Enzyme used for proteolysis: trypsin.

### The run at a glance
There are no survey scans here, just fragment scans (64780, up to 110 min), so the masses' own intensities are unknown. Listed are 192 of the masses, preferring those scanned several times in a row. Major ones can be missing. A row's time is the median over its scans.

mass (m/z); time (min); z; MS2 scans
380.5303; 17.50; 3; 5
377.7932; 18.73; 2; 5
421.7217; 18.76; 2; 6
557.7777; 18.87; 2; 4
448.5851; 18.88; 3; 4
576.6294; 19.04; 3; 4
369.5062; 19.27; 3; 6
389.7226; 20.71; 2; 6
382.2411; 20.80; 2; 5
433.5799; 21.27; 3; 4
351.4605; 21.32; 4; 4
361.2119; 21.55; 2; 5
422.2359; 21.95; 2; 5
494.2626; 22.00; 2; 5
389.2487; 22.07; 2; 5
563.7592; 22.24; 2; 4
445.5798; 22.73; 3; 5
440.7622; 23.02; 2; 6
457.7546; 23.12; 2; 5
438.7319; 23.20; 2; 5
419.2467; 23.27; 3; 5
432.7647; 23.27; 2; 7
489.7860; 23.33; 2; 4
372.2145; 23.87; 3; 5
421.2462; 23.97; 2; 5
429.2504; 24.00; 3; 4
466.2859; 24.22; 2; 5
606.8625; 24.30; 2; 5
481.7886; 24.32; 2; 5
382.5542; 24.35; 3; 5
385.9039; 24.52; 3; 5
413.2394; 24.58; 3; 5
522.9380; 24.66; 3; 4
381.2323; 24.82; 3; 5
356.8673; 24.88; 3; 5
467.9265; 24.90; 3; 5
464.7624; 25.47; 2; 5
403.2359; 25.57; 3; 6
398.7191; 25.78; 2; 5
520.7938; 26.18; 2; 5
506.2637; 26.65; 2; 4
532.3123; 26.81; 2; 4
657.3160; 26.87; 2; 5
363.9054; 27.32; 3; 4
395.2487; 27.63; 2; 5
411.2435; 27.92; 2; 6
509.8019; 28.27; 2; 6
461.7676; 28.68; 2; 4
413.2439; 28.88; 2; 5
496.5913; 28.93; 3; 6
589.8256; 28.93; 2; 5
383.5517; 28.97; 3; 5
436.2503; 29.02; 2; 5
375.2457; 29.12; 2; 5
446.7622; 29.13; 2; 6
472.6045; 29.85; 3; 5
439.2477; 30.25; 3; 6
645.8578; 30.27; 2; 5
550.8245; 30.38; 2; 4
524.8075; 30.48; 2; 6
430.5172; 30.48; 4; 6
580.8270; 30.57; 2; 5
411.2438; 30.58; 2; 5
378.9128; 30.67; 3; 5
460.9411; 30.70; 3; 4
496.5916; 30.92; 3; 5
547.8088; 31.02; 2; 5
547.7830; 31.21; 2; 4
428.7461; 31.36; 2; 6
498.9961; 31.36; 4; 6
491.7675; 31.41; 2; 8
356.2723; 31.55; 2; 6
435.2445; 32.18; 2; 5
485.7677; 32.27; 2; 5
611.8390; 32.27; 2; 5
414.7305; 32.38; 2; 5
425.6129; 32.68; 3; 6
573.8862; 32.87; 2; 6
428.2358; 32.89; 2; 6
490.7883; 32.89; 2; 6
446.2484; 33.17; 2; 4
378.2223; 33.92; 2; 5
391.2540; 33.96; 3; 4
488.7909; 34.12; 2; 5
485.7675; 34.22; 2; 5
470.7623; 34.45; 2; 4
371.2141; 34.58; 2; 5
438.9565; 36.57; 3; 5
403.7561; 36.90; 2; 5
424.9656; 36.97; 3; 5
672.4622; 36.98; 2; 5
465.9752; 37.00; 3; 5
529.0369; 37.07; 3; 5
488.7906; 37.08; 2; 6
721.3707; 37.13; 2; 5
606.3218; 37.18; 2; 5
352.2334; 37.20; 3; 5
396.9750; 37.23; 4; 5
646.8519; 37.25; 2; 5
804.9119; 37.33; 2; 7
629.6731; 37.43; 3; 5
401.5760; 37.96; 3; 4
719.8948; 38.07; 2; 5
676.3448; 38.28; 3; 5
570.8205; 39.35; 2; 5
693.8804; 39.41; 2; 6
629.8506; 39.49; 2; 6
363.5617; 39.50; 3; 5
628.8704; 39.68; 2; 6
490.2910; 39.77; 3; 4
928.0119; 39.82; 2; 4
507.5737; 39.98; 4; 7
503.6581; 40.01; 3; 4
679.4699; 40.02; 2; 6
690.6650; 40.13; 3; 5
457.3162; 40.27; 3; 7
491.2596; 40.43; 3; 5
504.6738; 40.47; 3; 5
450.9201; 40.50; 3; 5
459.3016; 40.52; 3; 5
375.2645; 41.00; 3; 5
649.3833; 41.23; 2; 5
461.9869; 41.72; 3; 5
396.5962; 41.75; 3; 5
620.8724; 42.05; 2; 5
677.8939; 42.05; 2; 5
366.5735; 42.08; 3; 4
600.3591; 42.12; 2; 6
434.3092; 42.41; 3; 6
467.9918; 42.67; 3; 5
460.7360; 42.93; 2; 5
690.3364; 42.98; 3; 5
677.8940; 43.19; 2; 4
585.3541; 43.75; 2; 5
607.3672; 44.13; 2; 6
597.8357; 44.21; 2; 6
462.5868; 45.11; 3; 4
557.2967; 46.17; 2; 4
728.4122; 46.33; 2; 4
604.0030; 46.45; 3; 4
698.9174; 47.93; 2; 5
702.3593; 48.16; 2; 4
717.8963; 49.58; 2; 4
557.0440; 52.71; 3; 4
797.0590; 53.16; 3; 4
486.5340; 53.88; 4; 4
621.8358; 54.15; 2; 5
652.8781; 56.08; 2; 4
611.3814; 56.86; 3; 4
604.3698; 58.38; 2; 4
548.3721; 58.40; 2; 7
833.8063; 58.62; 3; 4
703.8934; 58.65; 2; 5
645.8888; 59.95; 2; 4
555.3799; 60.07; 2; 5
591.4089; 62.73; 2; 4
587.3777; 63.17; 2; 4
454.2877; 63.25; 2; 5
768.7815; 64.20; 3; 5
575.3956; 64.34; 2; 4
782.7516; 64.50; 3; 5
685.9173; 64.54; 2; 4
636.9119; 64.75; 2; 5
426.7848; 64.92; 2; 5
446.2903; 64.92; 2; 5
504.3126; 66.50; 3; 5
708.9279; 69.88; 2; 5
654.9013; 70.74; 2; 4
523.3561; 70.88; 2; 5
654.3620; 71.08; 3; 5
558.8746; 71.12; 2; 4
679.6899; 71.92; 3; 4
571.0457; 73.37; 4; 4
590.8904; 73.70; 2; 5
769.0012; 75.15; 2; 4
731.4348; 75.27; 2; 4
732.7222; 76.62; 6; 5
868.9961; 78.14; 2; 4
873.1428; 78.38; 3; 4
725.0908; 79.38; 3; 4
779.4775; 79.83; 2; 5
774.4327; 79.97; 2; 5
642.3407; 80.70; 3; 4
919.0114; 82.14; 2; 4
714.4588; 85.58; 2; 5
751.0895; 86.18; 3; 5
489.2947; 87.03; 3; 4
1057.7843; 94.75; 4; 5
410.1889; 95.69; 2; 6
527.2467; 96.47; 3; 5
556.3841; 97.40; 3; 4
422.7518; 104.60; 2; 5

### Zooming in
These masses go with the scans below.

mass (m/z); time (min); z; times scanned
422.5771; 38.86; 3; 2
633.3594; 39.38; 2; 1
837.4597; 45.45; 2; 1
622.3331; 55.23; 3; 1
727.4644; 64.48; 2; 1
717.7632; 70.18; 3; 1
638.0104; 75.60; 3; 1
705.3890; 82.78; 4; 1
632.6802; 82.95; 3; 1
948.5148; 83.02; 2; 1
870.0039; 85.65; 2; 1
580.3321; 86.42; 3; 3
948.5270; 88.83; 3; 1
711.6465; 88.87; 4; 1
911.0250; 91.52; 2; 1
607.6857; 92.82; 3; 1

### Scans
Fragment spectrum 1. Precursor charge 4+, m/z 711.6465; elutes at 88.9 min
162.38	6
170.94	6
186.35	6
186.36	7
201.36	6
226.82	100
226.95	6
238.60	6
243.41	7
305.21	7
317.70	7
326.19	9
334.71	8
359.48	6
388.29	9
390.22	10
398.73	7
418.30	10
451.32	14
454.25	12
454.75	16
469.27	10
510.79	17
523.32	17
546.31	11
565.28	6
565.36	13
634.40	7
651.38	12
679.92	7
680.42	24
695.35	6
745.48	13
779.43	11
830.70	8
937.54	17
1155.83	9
Peptide call: (+304.21)-AFQQQLAEVAIAGFQPQFNK(+304.21) - 90%
Ions assigned: 451.32 -> y1 +K(+304.21); 565.36 -> y2 +N; 937.54 -> y5 +PQF; 469.27 -> y5++; 523.32 -> b2 +(+304.21)-AF; 651.38 -> b3 +Q; 779.43 -> b4 +Q; 305.21 -> tag ion

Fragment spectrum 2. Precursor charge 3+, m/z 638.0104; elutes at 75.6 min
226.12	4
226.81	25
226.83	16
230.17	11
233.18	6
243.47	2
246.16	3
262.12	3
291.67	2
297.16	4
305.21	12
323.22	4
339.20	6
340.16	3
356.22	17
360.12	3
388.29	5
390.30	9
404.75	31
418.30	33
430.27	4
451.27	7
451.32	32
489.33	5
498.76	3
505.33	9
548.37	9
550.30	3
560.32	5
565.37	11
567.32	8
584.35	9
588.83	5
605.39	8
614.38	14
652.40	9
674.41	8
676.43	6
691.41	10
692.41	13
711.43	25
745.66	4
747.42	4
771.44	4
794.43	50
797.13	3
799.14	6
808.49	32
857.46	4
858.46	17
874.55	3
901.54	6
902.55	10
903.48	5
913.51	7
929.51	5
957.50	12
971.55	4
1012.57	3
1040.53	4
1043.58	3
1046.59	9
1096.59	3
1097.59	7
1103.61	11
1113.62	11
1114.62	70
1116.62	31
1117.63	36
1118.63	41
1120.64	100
Peptide call: (+304.21)-LFNDYM(+15.99)PPYK(+304.21) - 99%
Ions assigned: 451.32 -> y1 +K(+304.21); 614.38 -> y2 +Y; 711.43 -> y3 +P; 356.22 -> y3++; 808.49 -> y4 +P; 404.75 -> y4++; 418.30 -> b1 +(+304.21)-L; 565.37 -> b2 +F; 794.43 -> b4 +ND; 957.50 -> b5 +Y; 390.30 -> a1; 929.51 -> a5; 305.21 -> tag ion
Probably co-isolated: (+304.21)-LSWPLQAR (2+, m/z 637.88): 246.16 -> y2; 505.33 -> b2; 584.35 -> y5; 691.41 -> b3; 857.46 -> y7; 901.54 -> b5

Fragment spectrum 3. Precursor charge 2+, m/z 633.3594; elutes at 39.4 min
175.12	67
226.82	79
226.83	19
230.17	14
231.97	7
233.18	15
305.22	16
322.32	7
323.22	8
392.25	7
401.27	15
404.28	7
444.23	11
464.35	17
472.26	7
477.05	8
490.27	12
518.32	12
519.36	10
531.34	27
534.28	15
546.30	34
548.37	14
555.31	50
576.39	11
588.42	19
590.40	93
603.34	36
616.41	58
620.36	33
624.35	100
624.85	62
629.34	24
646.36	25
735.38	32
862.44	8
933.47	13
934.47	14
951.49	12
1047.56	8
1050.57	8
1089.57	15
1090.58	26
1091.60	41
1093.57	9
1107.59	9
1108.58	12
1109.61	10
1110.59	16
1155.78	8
Peptide call: (+304.21)-SIDDSLRR - 80%
Ions assigned: 175.12 -> y1 +R; 531.34 -> y4 +SLR; 646.36 -> y5 +D; 392.25 -> b1 +(+304.21)-S; 620.36 -> b3 +ID; 735.38 -> b4 +D; 1091.60 -> b7 +SLR; 546.30 -> b7++; 629.34 -> y5-NH3; 624.35 -> prec-H2O++; 624.85 -> prec-NH3++; 305.22 -> tag ion

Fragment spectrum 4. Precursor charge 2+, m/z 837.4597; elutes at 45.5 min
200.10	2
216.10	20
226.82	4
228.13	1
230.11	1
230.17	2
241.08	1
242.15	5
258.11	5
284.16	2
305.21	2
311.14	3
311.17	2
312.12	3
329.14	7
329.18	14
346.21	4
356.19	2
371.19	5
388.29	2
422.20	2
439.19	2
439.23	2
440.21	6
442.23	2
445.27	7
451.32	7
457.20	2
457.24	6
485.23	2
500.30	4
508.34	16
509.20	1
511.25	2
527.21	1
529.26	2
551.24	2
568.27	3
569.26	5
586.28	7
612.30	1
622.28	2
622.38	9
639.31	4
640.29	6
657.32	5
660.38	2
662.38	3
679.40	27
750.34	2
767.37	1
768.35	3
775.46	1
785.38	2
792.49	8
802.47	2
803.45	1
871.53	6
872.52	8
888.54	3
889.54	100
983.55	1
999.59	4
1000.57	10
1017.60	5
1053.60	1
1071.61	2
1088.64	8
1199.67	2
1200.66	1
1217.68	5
Peptide call: TNLQEAQPLGNGK(+304.21) - 99%
Ions assigned: 451.32 -> y1 +K(+304.21); 508.34 -> y2 +G; 622.38 -> y3 +N; 679.40 -> y4 +G; 792.49 -> y5 +L; 889.54 -> y6 +P; 445.27 -> y6++; 1017.60 -> y7 +Q; 1088.64 -> y8 +A; 1217.68 -> y9 +E; 216.10 -> b2 +TN; 329.18 -> b3 +L; 457.24 -> b4 +Q; 586.28 -> b5 +E; 657.32 -> b6 +A; 785.38 -> b7 +Q; 662.38 -> y4-NH3; 775.46 -> y5-NH3; 872.52 -> y6-NH3; 1000.57 -> y7-NH3; 1071.61 -> y8-NH3; 1199.67 -> y9-H2O; 1200.66 -> y9-NH3; 311.17 -> b3-H2O; 439.23 -> b4-H2O; 440.21 -> b4-NH3; 568.27 -> b5-H2O; 569.26 -> b5-NH3; 639.31 -> b6-H2O; 640.29 -> b6-NH3; 767.37 -> b7-H2O; 768.35 -> b7-NH3; 200.10 -> int(AQ); 228.13 -> int(NL); 230.11 -> int(QE-CO); 242.15 -> int(LQ); 258.11 -> int(QE); 311.14 -> int(QEA-H2O); 329.14 -> int(QEA); 356.19 -> int(NLQ); 371.19 -> int(LQE); 442.23 -> int(LQEA); 457.20 -> int(QEAQ); 485.23 -> int(NLQE); 305.21 -> tag ion

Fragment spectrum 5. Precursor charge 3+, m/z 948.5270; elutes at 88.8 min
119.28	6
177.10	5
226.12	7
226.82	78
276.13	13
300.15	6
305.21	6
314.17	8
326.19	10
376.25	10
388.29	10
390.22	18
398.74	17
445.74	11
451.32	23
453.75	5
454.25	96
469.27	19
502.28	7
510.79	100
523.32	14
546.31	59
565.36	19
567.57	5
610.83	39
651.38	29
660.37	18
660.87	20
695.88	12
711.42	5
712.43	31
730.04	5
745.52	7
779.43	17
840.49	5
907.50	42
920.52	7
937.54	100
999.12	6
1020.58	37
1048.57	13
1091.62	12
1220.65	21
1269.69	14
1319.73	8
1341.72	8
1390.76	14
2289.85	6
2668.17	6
Same neutral mass as scan 1, at another charge and at about the same time. Shared peaks include scan 1's b2, b3, b4, y1, y2, y5 and y5++.
Peptide call: (+304.21)-AFQQQLAEVAIAGFQPQFNK(+304.21) - 99%
Ions assigned: 451.32 -> y1 +K(+304.21); 565.36 -> y2 +N; 712.43 -> y3 +F; 840.49 -> y4 +Q; 937.54 -> y5 +P; 469.27 -> y5++; 1269.69 -> y8 +GFQ; 376.25 -> b1 +(+304.21)-A; 523.32 -> b2 +F; 651.38 -> b3 +Q; 779.43 -> b4 +Q; 907.50 -> b5 +Q; 1020.58 -> b6 +L; 1091.62 -> b7 +A; 1220.65 -> b8 +E; 1319.73 -> b9 +V; 1390.76 -> b10 +A; 920.52 -> y5-NH3; 1048.57 -> y6-NH3; 226.12 -> int(QP); 276.13 -> int(FQ); 300.15 -> int(AEV); 314.17 -> int(LAE); 305.21 -> tag ion

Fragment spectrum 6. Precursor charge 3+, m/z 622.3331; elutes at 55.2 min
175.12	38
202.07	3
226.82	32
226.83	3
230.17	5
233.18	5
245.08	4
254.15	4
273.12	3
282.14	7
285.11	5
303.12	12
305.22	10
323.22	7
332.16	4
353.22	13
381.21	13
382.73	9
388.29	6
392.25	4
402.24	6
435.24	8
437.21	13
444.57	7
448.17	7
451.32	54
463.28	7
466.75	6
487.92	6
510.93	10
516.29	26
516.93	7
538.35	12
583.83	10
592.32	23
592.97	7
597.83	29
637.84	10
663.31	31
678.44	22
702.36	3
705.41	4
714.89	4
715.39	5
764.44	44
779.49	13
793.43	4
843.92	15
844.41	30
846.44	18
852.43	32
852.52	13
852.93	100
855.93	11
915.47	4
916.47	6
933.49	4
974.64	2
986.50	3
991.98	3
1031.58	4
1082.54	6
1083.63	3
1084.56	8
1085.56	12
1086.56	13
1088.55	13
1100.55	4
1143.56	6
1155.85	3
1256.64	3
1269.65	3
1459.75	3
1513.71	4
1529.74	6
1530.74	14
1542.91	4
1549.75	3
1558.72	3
Peptide call: (+304.21)-SAQ(+0.98)INNIRPEFDR - 99%
Ions assigned: 175.12 -> y1 +R; 437.21 -> y3 +FD; 663.31 -> y5 +PE; 332.16 -> y5++; 466.75 -> y7++ +IR; 392.25 -> b1 +(+304.21)-S; 463.28 -> b2 +A; 592.32 -> b3 +Q(+0.98); 705.41 -> b4 +I; 933.49 -> b6 +NN; 714.89 -> b10++; 273.12 -> y2-NH3; 1143.56 -> y9-NH3; 1256.64 -> y10-NH3; 916.47 -> b6-NH3; 305.22 -> tag ion; 715.39 -> b10++ 13C

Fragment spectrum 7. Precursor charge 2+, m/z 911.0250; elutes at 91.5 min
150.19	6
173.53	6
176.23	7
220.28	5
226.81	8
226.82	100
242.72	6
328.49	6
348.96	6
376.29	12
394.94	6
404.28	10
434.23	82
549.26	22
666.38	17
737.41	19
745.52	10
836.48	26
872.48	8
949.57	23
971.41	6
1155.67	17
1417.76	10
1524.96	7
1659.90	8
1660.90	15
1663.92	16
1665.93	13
Peptide call: (+304.21)-VFDAVLPLLN(+0.98)TSAR - 99%
Ions assigned: 434.23 -> y4; 549.26 -> y5 +N(+0.98); 872.48 -> y8 +PLL; 1155.67 -> y11 +AVL; 1417.76 -> y13 +FD; 404.28 -> b1 +(+304.21)-V; 666.38 -> b3 +FD; 737.41 -> b4 +A; 836.48 -> b5 +V; 949.57 -> b6 +L; 376.29 -> a1

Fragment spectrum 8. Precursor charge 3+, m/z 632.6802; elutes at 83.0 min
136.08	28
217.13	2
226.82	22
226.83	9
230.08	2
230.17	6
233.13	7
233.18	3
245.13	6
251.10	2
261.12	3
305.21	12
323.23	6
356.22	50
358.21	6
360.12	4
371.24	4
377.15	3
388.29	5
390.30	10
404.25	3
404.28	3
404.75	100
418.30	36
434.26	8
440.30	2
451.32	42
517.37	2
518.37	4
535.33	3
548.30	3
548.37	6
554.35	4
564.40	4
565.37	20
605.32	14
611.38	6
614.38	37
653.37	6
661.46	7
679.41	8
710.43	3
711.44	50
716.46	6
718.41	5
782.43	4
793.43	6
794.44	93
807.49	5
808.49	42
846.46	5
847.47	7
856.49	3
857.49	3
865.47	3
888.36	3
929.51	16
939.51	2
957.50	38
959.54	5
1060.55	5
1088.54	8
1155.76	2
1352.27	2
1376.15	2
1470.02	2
Relative to scan 2, this peptide measures about 15.99 Da lighter. Recurring here: that scan's b4, b5, y1, y2, y3, y3++, y4 and y4++.
Peptide call: (+304.21)-LFNDYMPPYK(+304.21) - 99%
Ions assigned: 451.32 -> y1 +K(+304.21); 614.38 -> y2 +Y; 711.44 -> y3 +P; 356.22 -> y3++; 808.49 -> y4 +P; 404.75 -> y4++; 418.30 -> b1 +(+304.21)-L; 565.37 -> b2 +F; 679.41 -> b3 +N; 794.44 -> b4 +D; 957.50 -> b5 +Y; 1088.54 -> b6 +M; 390.30 -> a1; 929.51 -> a5; 1060.55 -> a6; 230.08 -> int(ND); 233.13 -> int(PY-CO); 261.12 -> int(PY); 377.15 -> int(FND); 136.08 -> imm(Y); 305.21 -> tag ion
Probably co-isolated: (+304.21)-ENGLQIPFIIHTGYGQK(+304.21) (4+, m/z 631.61): 548.30 -> b2; 605.32 -> b3; 718.41 -> b4; 846.46 -> b5; 856.49 -> y5

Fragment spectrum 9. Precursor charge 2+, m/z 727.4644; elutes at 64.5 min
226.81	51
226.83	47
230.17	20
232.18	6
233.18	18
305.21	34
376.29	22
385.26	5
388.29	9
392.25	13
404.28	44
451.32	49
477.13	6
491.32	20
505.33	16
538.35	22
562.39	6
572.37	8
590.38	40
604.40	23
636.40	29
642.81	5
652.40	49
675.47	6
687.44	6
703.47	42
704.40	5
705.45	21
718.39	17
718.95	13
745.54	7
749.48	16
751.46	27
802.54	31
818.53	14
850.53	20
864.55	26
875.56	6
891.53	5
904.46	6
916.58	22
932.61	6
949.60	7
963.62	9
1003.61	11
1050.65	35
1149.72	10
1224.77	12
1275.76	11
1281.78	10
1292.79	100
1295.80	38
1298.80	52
Peptide call: (+304.21)-VSVLVNSK(+304.21) - 99%
Ions assigned: 451.32 -> y1 +K(+304.21); 538.35 -> y2 +S; 652.40 -> y3 +N; 751.46 -> y4 +V; 864.55 -> y5 +L; 963.62 -> y6 +V; 1050.65 -> y7 +S; 404.28 -> b1 +(+304.21)-V; 491.32 -> b2 +S; 590.38 -> b3 +V; 703.47 -> b4 +L; 802.54 -> b5 +V; 916.58 -> b6 +N; 1003.61 -> b7 +S; 572.37 -> b3-H2O; 376.29 -> a1; 562.39 -> a3; 675.47 -> a4; 718.95 -> prec-NH3++; 305.21 -> tag ion

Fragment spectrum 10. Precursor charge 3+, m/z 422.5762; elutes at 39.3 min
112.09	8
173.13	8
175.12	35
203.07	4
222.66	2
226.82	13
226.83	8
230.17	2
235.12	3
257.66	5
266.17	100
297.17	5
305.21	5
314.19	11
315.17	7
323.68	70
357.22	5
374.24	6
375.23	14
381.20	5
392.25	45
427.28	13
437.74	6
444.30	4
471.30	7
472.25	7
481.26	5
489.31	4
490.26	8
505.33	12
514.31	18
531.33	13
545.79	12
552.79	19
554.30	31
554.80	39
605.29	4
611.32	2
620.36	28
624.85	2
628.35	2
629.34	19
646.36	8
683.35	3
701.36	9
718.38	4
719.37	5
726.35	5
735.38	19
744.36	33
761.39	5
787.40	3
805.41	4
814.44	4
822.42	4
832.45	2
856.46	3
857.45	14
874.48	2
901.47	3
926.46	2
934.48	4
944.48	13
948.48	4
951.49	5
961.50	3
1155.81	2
Peptide call: (+304.21)-SIDDSLRR - 99%
Ions assigned: 175.12 -> y1 +R; 444.30 -> y3 +LR; 222.66 -> y3++; 531.33 -> y4 +S; 266.17 -> y4++; 646.36 -> y5 +D; 323.68 -> y5++; 761.39 -> y6 +D; 381.20 -> y6++; 874.48 -> y7 +I; 437.74 -> y7++; 392.25 -> b1 +(+304.21)-S; 505.33 -> b2 +I; 620.36 -> b3 +D; 735.38 -> b4 +D; 822.42 -> b5 +S; 314.19 -> y2-NH3; 427.28 -> y3-NH3; 514.31 -> y4-NH3; 257.66 -> y4-NH3++; 628.35 -> y5-H2O; 629.34 -> y5-NH3; 315.17 -> y5-NH3++; 744.36 -> y6-NH3; 856.46 -> y7-H2O; 857.45 -> y7-NH3; 203.07 -> int(DS); 357.22 -> int(SLR); 472.25 -> int(DSLR); 112.09 -> imm(R-NH3); 305.21 -> tag ion

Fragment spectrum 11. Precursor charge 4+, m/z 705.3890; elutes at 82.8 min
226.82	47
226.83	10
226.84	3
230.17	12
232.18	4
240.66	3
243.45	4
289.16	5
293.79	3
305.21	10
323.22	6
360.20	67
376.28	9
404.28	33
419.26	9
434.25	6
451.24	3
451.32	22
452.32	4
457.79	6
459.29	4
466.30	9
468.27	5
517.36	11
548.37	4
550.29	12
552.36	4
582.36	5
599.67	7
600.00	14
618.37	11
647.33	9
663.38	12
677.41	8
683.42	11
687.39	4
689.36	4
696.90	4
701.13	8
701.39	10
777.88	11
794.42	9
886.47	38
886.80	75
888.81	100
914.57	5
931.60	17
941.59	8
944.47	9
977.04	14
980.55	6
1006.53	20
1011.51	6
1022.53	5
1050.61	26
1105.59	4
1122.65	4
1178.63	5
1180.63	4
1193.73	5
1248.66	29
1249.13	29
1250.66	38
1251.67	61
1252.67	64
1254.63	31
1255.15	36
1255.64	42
Peptide call: (+304.21)-NMLMLDRDFNAYVPNLK(+304.21)R - 90%
Ions assigned: 931.60 -> y5; 466.30 -> y5++; 1193.73 -> y7 +YV; 599.67 -> y12+++; 419.26 -> b1 +(+304.21)-N; 550.29 -> b2 +M; 663.38 -> b3 +L; 794.42 -> b4 +M; 1022.53 -> b6 +LD; 1178.63 -> b7 +R; 647.33 -> b8++ +D; 777.88 -> b10++ +FN; 944.47 -> b13++ +AYV; 914.57 -> y5-NH3; 457.79 -> y5-NH3++; 701.13 -> prec-NH3++++; 305.21 -> tag ion; 600.00 -> y12+++ 13C; 701.39 -> prec-NH3++++ 13C
Probably co-isolated: (+304.21)-VLGFITDAGGR (2+, m/z 705.41): 289.16 -> y3; 360.20 -> y4; 517.36 -> b2; 689.36 -> y7; 1006.53 -> y10; 1050.61 -> b7

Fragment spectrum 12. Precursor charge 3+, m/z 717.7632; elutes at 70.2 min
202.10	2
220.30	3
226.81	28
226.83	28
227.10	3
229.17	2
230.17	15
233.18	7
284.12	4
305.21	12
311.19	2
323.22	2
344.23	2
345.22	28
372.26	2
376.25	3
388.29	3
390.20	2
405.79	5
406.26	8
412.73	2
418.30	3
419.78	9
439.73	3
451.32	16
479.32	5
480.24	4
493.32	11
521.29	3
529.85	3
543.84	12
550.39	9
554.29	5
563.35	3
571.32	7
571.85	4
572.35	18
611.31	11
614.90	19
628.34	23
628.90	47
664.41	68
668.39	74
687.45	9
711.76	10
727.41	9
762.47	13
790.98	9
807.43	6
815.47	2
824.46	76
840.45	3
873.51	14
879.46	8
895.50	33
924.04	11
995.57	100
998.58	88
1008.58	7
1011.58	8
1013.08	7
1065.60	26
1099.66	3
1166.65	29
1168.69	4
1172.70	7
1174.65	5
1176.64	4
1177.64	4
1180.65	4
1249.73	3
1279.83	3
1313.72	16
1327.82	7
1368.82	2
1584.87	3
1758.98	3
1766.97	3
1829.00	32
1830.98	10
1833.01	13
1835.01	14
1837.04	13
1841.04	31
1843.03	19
Peptide call: (+304.21)-TK(+304.21)FTGLAPVGPEGLR - 99%
Ions assigned: 345.22 -> y3 +GLR; 571.32 -> y5 +PE; 628.34 -> y6 +G; 727.41 -> y7 +V; 824.46 -> y8 +P; 412.73 -> y8++; 895.50 -> y9 +A; 1008.58 -> y10 +L; 1065.60 -> y11 +G; 1166.65 -> y12 +T; 1313.72 -> y13 +F; 873.51 -> y14++ +K(+304.21); 406.26 -> b1 +(+304.21)-T; 419.78 -> b2++ +K(+304.21); 493.32 -> b3++ +F; 543.84 -> b4++ +T; 572.35 -> b5++ +G; 628.90 -> b6++ +L; 1327.82 -> b7 +A; 664.41 -> b7++; 762.47 -> b9++ +PV; 790.98 -> b10++ +G; 554.29 -> y5-NH3; 611.31 -> y6-NH3; 807.43 -> y8-NH3; 563.35 -> b5-H2O++; 924.04 -> b13-NH3++; 711.76 -> prec-H2O+++; 227.10 -> int(PE); 284.12 -> int(GPE); 480.24 -> int(PVGPE); 305.21 -> tag ion

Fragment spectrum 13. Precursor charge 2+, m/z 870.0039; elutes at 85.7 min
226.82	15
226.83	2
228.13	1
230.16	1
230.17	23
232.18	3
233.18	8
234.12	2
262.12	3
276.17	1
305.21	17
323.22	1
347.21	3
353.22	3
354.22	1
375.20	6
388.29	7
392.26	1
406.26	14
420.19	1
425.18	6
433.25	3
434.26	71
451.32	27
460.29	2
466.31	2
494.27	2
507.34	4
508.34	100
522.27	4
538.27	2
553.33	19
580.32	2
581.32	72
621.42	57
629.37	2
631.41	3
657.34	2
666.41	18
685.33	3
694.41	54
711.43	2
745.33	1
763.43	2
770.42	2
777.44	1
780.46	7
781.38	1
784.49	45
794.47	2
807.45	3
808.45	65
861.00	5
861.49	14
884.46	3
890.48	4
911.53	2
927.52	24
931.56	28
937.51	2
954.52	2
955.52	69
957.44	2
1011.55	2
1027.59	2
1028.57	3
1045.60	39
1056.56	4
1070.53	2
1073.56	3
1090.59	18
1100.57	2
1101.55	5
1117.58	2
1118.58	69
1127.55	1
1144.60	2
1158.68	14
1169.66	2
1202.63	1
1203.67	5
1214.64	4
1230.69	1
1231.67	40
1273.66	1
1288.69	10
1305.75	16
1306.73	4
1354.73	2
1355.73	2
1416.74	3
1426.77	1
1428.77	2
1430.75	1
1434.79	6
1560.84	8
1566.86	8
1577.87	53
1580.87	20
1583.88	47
Peptide call: (+304.21)-EFINFYIGK(+304.21) - 99%
Ions assigned: 451.32 -> y1 +K(+304.21); 508.34 -> y2 +G; 621.42 -> y3 +I; 784.49 -> y4 +Y; 931.56 -> y5 +F; 1045.60 -> y6 +N; 1158.68 -> y7 +I; 1305.75 -> y8 +F; 434.26 -> b1 +(+304.21)-E; 581.32 -> b2 +F; 694.41 -> b3 +I; 808.45 -> b4 +N; 955.52 -> b5 +F; 1118.58 -> b6 +Y; 1231.67 -> b7 +I; 1288.69 -> b8 +G; 1028.57 -> y6-NH3; 937.51 -> b5-H2O; 1100.57 -> b6-H2O; 1101.55 -> b6-NH3; 1214.64 -> b7-NH3; 406.26 -> a1; 553.33 -> a2; 666.41 -> a3; 780.46 -> a4; 927.52 -> a5; 1090.59 -> a6; 1203.67 -> a7; 861.00 -> prec-H2O++; 861.49 -> prec-NH3++; 228.13 -> int(IN); 234.12 -> int(NF-CO); 262.12 -> int(NF); 375.20 -> int(FIN); 425.18 -> int(NFY); 522.27 -> int(FINF); 538.27 -> int(INFY); 305.21 -> tag ion

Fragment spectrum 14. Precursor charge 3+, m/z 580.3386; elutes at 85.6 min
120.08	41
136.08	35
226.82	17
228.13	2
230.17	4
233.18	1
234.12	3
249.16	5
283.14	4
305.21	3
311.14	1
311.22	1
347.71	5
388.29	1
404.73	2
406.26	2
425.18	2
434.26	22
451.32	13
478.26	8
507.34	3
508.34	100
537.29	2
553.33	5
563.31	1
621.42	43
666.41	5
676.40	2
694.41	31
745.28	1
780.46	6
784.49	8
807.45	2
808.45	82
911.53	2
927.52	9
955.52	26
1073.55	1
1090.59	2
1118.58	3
Same neutral mass as scan 13, at another charge and at about the same time. Shared peaks include scan 13's b3, b4, b5, b6, y1, y2, y3 and y4.
Peptide call: (+304.21)-EFINFYIGK(+304.21) - 99%
Ions assigned: 451.32 -> y1 +K(+304.21); 508.34 -> y2 +G; 621.42 -> y3 +I; 311.22 -> y3++; 784.49 -> y4 +Y; 434.26 -> b1 +(+304.21)-E; 694.41 -> b3 +FI; 808.45 -> b4 +N; 955.52 -> b5 +F; 1118.58 -> b6 +Y; 563.31 -> b2-H2O; 676.40 -> b3-H2O; 406.26 -> a1; 553.33 -> a2; 666.41 -> a3; 780.46 -> a4; 927.52 -> a5; 1090.59 -> a6; 228.13 -> int(IN); 283.14 -> int(FY-CO); 311.14 -> int(FY); 425.18 -> int(NFY); 120.08 -> imm(F); 136.08 -> imm(Y); 305.21 -> tag ion

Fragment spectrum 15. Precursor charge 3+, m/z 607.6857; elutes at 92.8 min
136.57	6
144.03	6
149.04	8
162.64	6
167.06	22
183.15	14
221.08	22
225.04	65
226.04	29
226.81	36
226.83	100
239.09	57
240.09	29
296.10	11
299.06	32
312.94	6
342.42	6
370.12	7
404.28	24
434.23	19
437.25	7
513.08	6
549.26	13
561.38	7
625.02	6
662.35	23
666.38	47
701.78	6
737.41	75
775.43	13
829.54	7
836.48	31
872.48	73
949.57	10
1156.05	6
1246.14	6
The same neutral mass as scan 7, in a different charge state. Shared peaks include that scan's b1, b3, b4, b5, b6, y4, y5 and y8.
Peptide call: (+304.21)-VFDAVLPLLN(+0.98)TSAR - 99%
Ions assigned: 434.23 -> y4; 549.26 -> y5 +N(+0.98); 662.35 -> y6 +L; 775.43 -> y7 +L; 872.48 -> y8 +P; 404.28 -> b1 +(+304.21)-V; 666.38 -> b3 +FD; 737.41 -> b4 +A; 836.48 -> b5 +V; 949.57 -> b6 +L

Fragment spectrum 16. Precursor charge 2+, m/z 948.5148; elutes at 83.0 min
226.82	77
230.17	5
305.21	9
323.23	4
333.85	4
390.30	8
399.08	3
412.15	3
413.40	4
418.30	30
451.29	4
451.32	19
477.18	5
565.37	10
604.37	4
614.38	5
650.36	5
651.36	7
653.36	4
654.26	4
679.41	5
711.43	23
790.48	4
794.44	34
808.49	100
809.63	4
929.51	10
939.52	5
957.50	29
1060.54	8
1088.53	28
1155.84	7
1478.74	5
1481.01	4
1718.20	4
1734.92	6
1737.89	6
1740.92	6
The same neutral mass as scan 8, at another charge and at about the same time. The peaks in common include scan 8's b3, b4, b5, b6, y1, y2, y3 and y4.
Peptide call: (+304.21)-LFNDYMPPYK(+304.21) - 99%
Ions assigned: 451.32 -> y1 +K(+304.21); 614.38 -> y2 +Y; 711.43 -> y3 +P; 808.49 -> y4 +P; 939.52 -> y5 +M; 418.30 -> b1 +(+304.21)-L; 565.37 -> b2 +F; 679.41 -> b3 +N; 794.44 -> b4 +D; 957.50 -> b5 +Y; 1088.53 -> b6 +M; 790.48 -> y4-H2O; 390.30 -> a1; 929.51 -> a5; 1060.54 -> a6; 305.21 -> tag ion

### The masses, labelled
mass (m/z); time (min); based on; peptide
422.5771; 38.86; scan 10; (+304.21)-SIDDSLRR
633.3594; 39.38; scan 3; (+304.21)-SIDDSLRR (uncertain)
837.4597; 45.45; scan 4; TNLQEAQPLGNGK(+304.21)
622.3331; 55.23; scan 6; (+304.21)-SAQ(+0.98)INNIRPEFDR
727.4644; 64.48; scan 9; (+304.21)-VSVLVNSK(+304.21)
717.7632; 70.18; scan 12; (+304.21)-TK(+304.21)FTGLAPVGPEGLR
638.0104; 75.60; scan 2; (+304.21)-LFNDYM(+15.99)PPYK(+304.21)
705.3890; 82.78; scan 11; (+304.21)-NMLMLDRDFNAYVPNLK(+304.21)R
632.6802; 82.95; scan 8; (+304.21)-LFNDYMPPYK(+304.21)
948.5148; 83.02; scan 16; (+304.21)-LFNDYMPPYK(+304.21)
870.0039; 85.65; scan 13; (+304.21)-EFINFYIGK(+304.21)
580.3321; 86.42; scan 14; (+304.21)-EFINFYIGK(+304.21)
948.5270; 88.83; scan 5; (+304.21)-AFQQQLAEVAIAGFQPQFNK(+304.21)
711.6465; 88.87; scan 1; (+304.21)-AFQQQLAEVAIAGFQPQFNK(+304.21)
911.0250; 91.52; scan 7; (+304.21)-VFDAVLPLLN(+0.98)TSAR
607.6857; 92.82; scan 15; (+304.21)-VFDAVLPLLN(+0.98)TSAR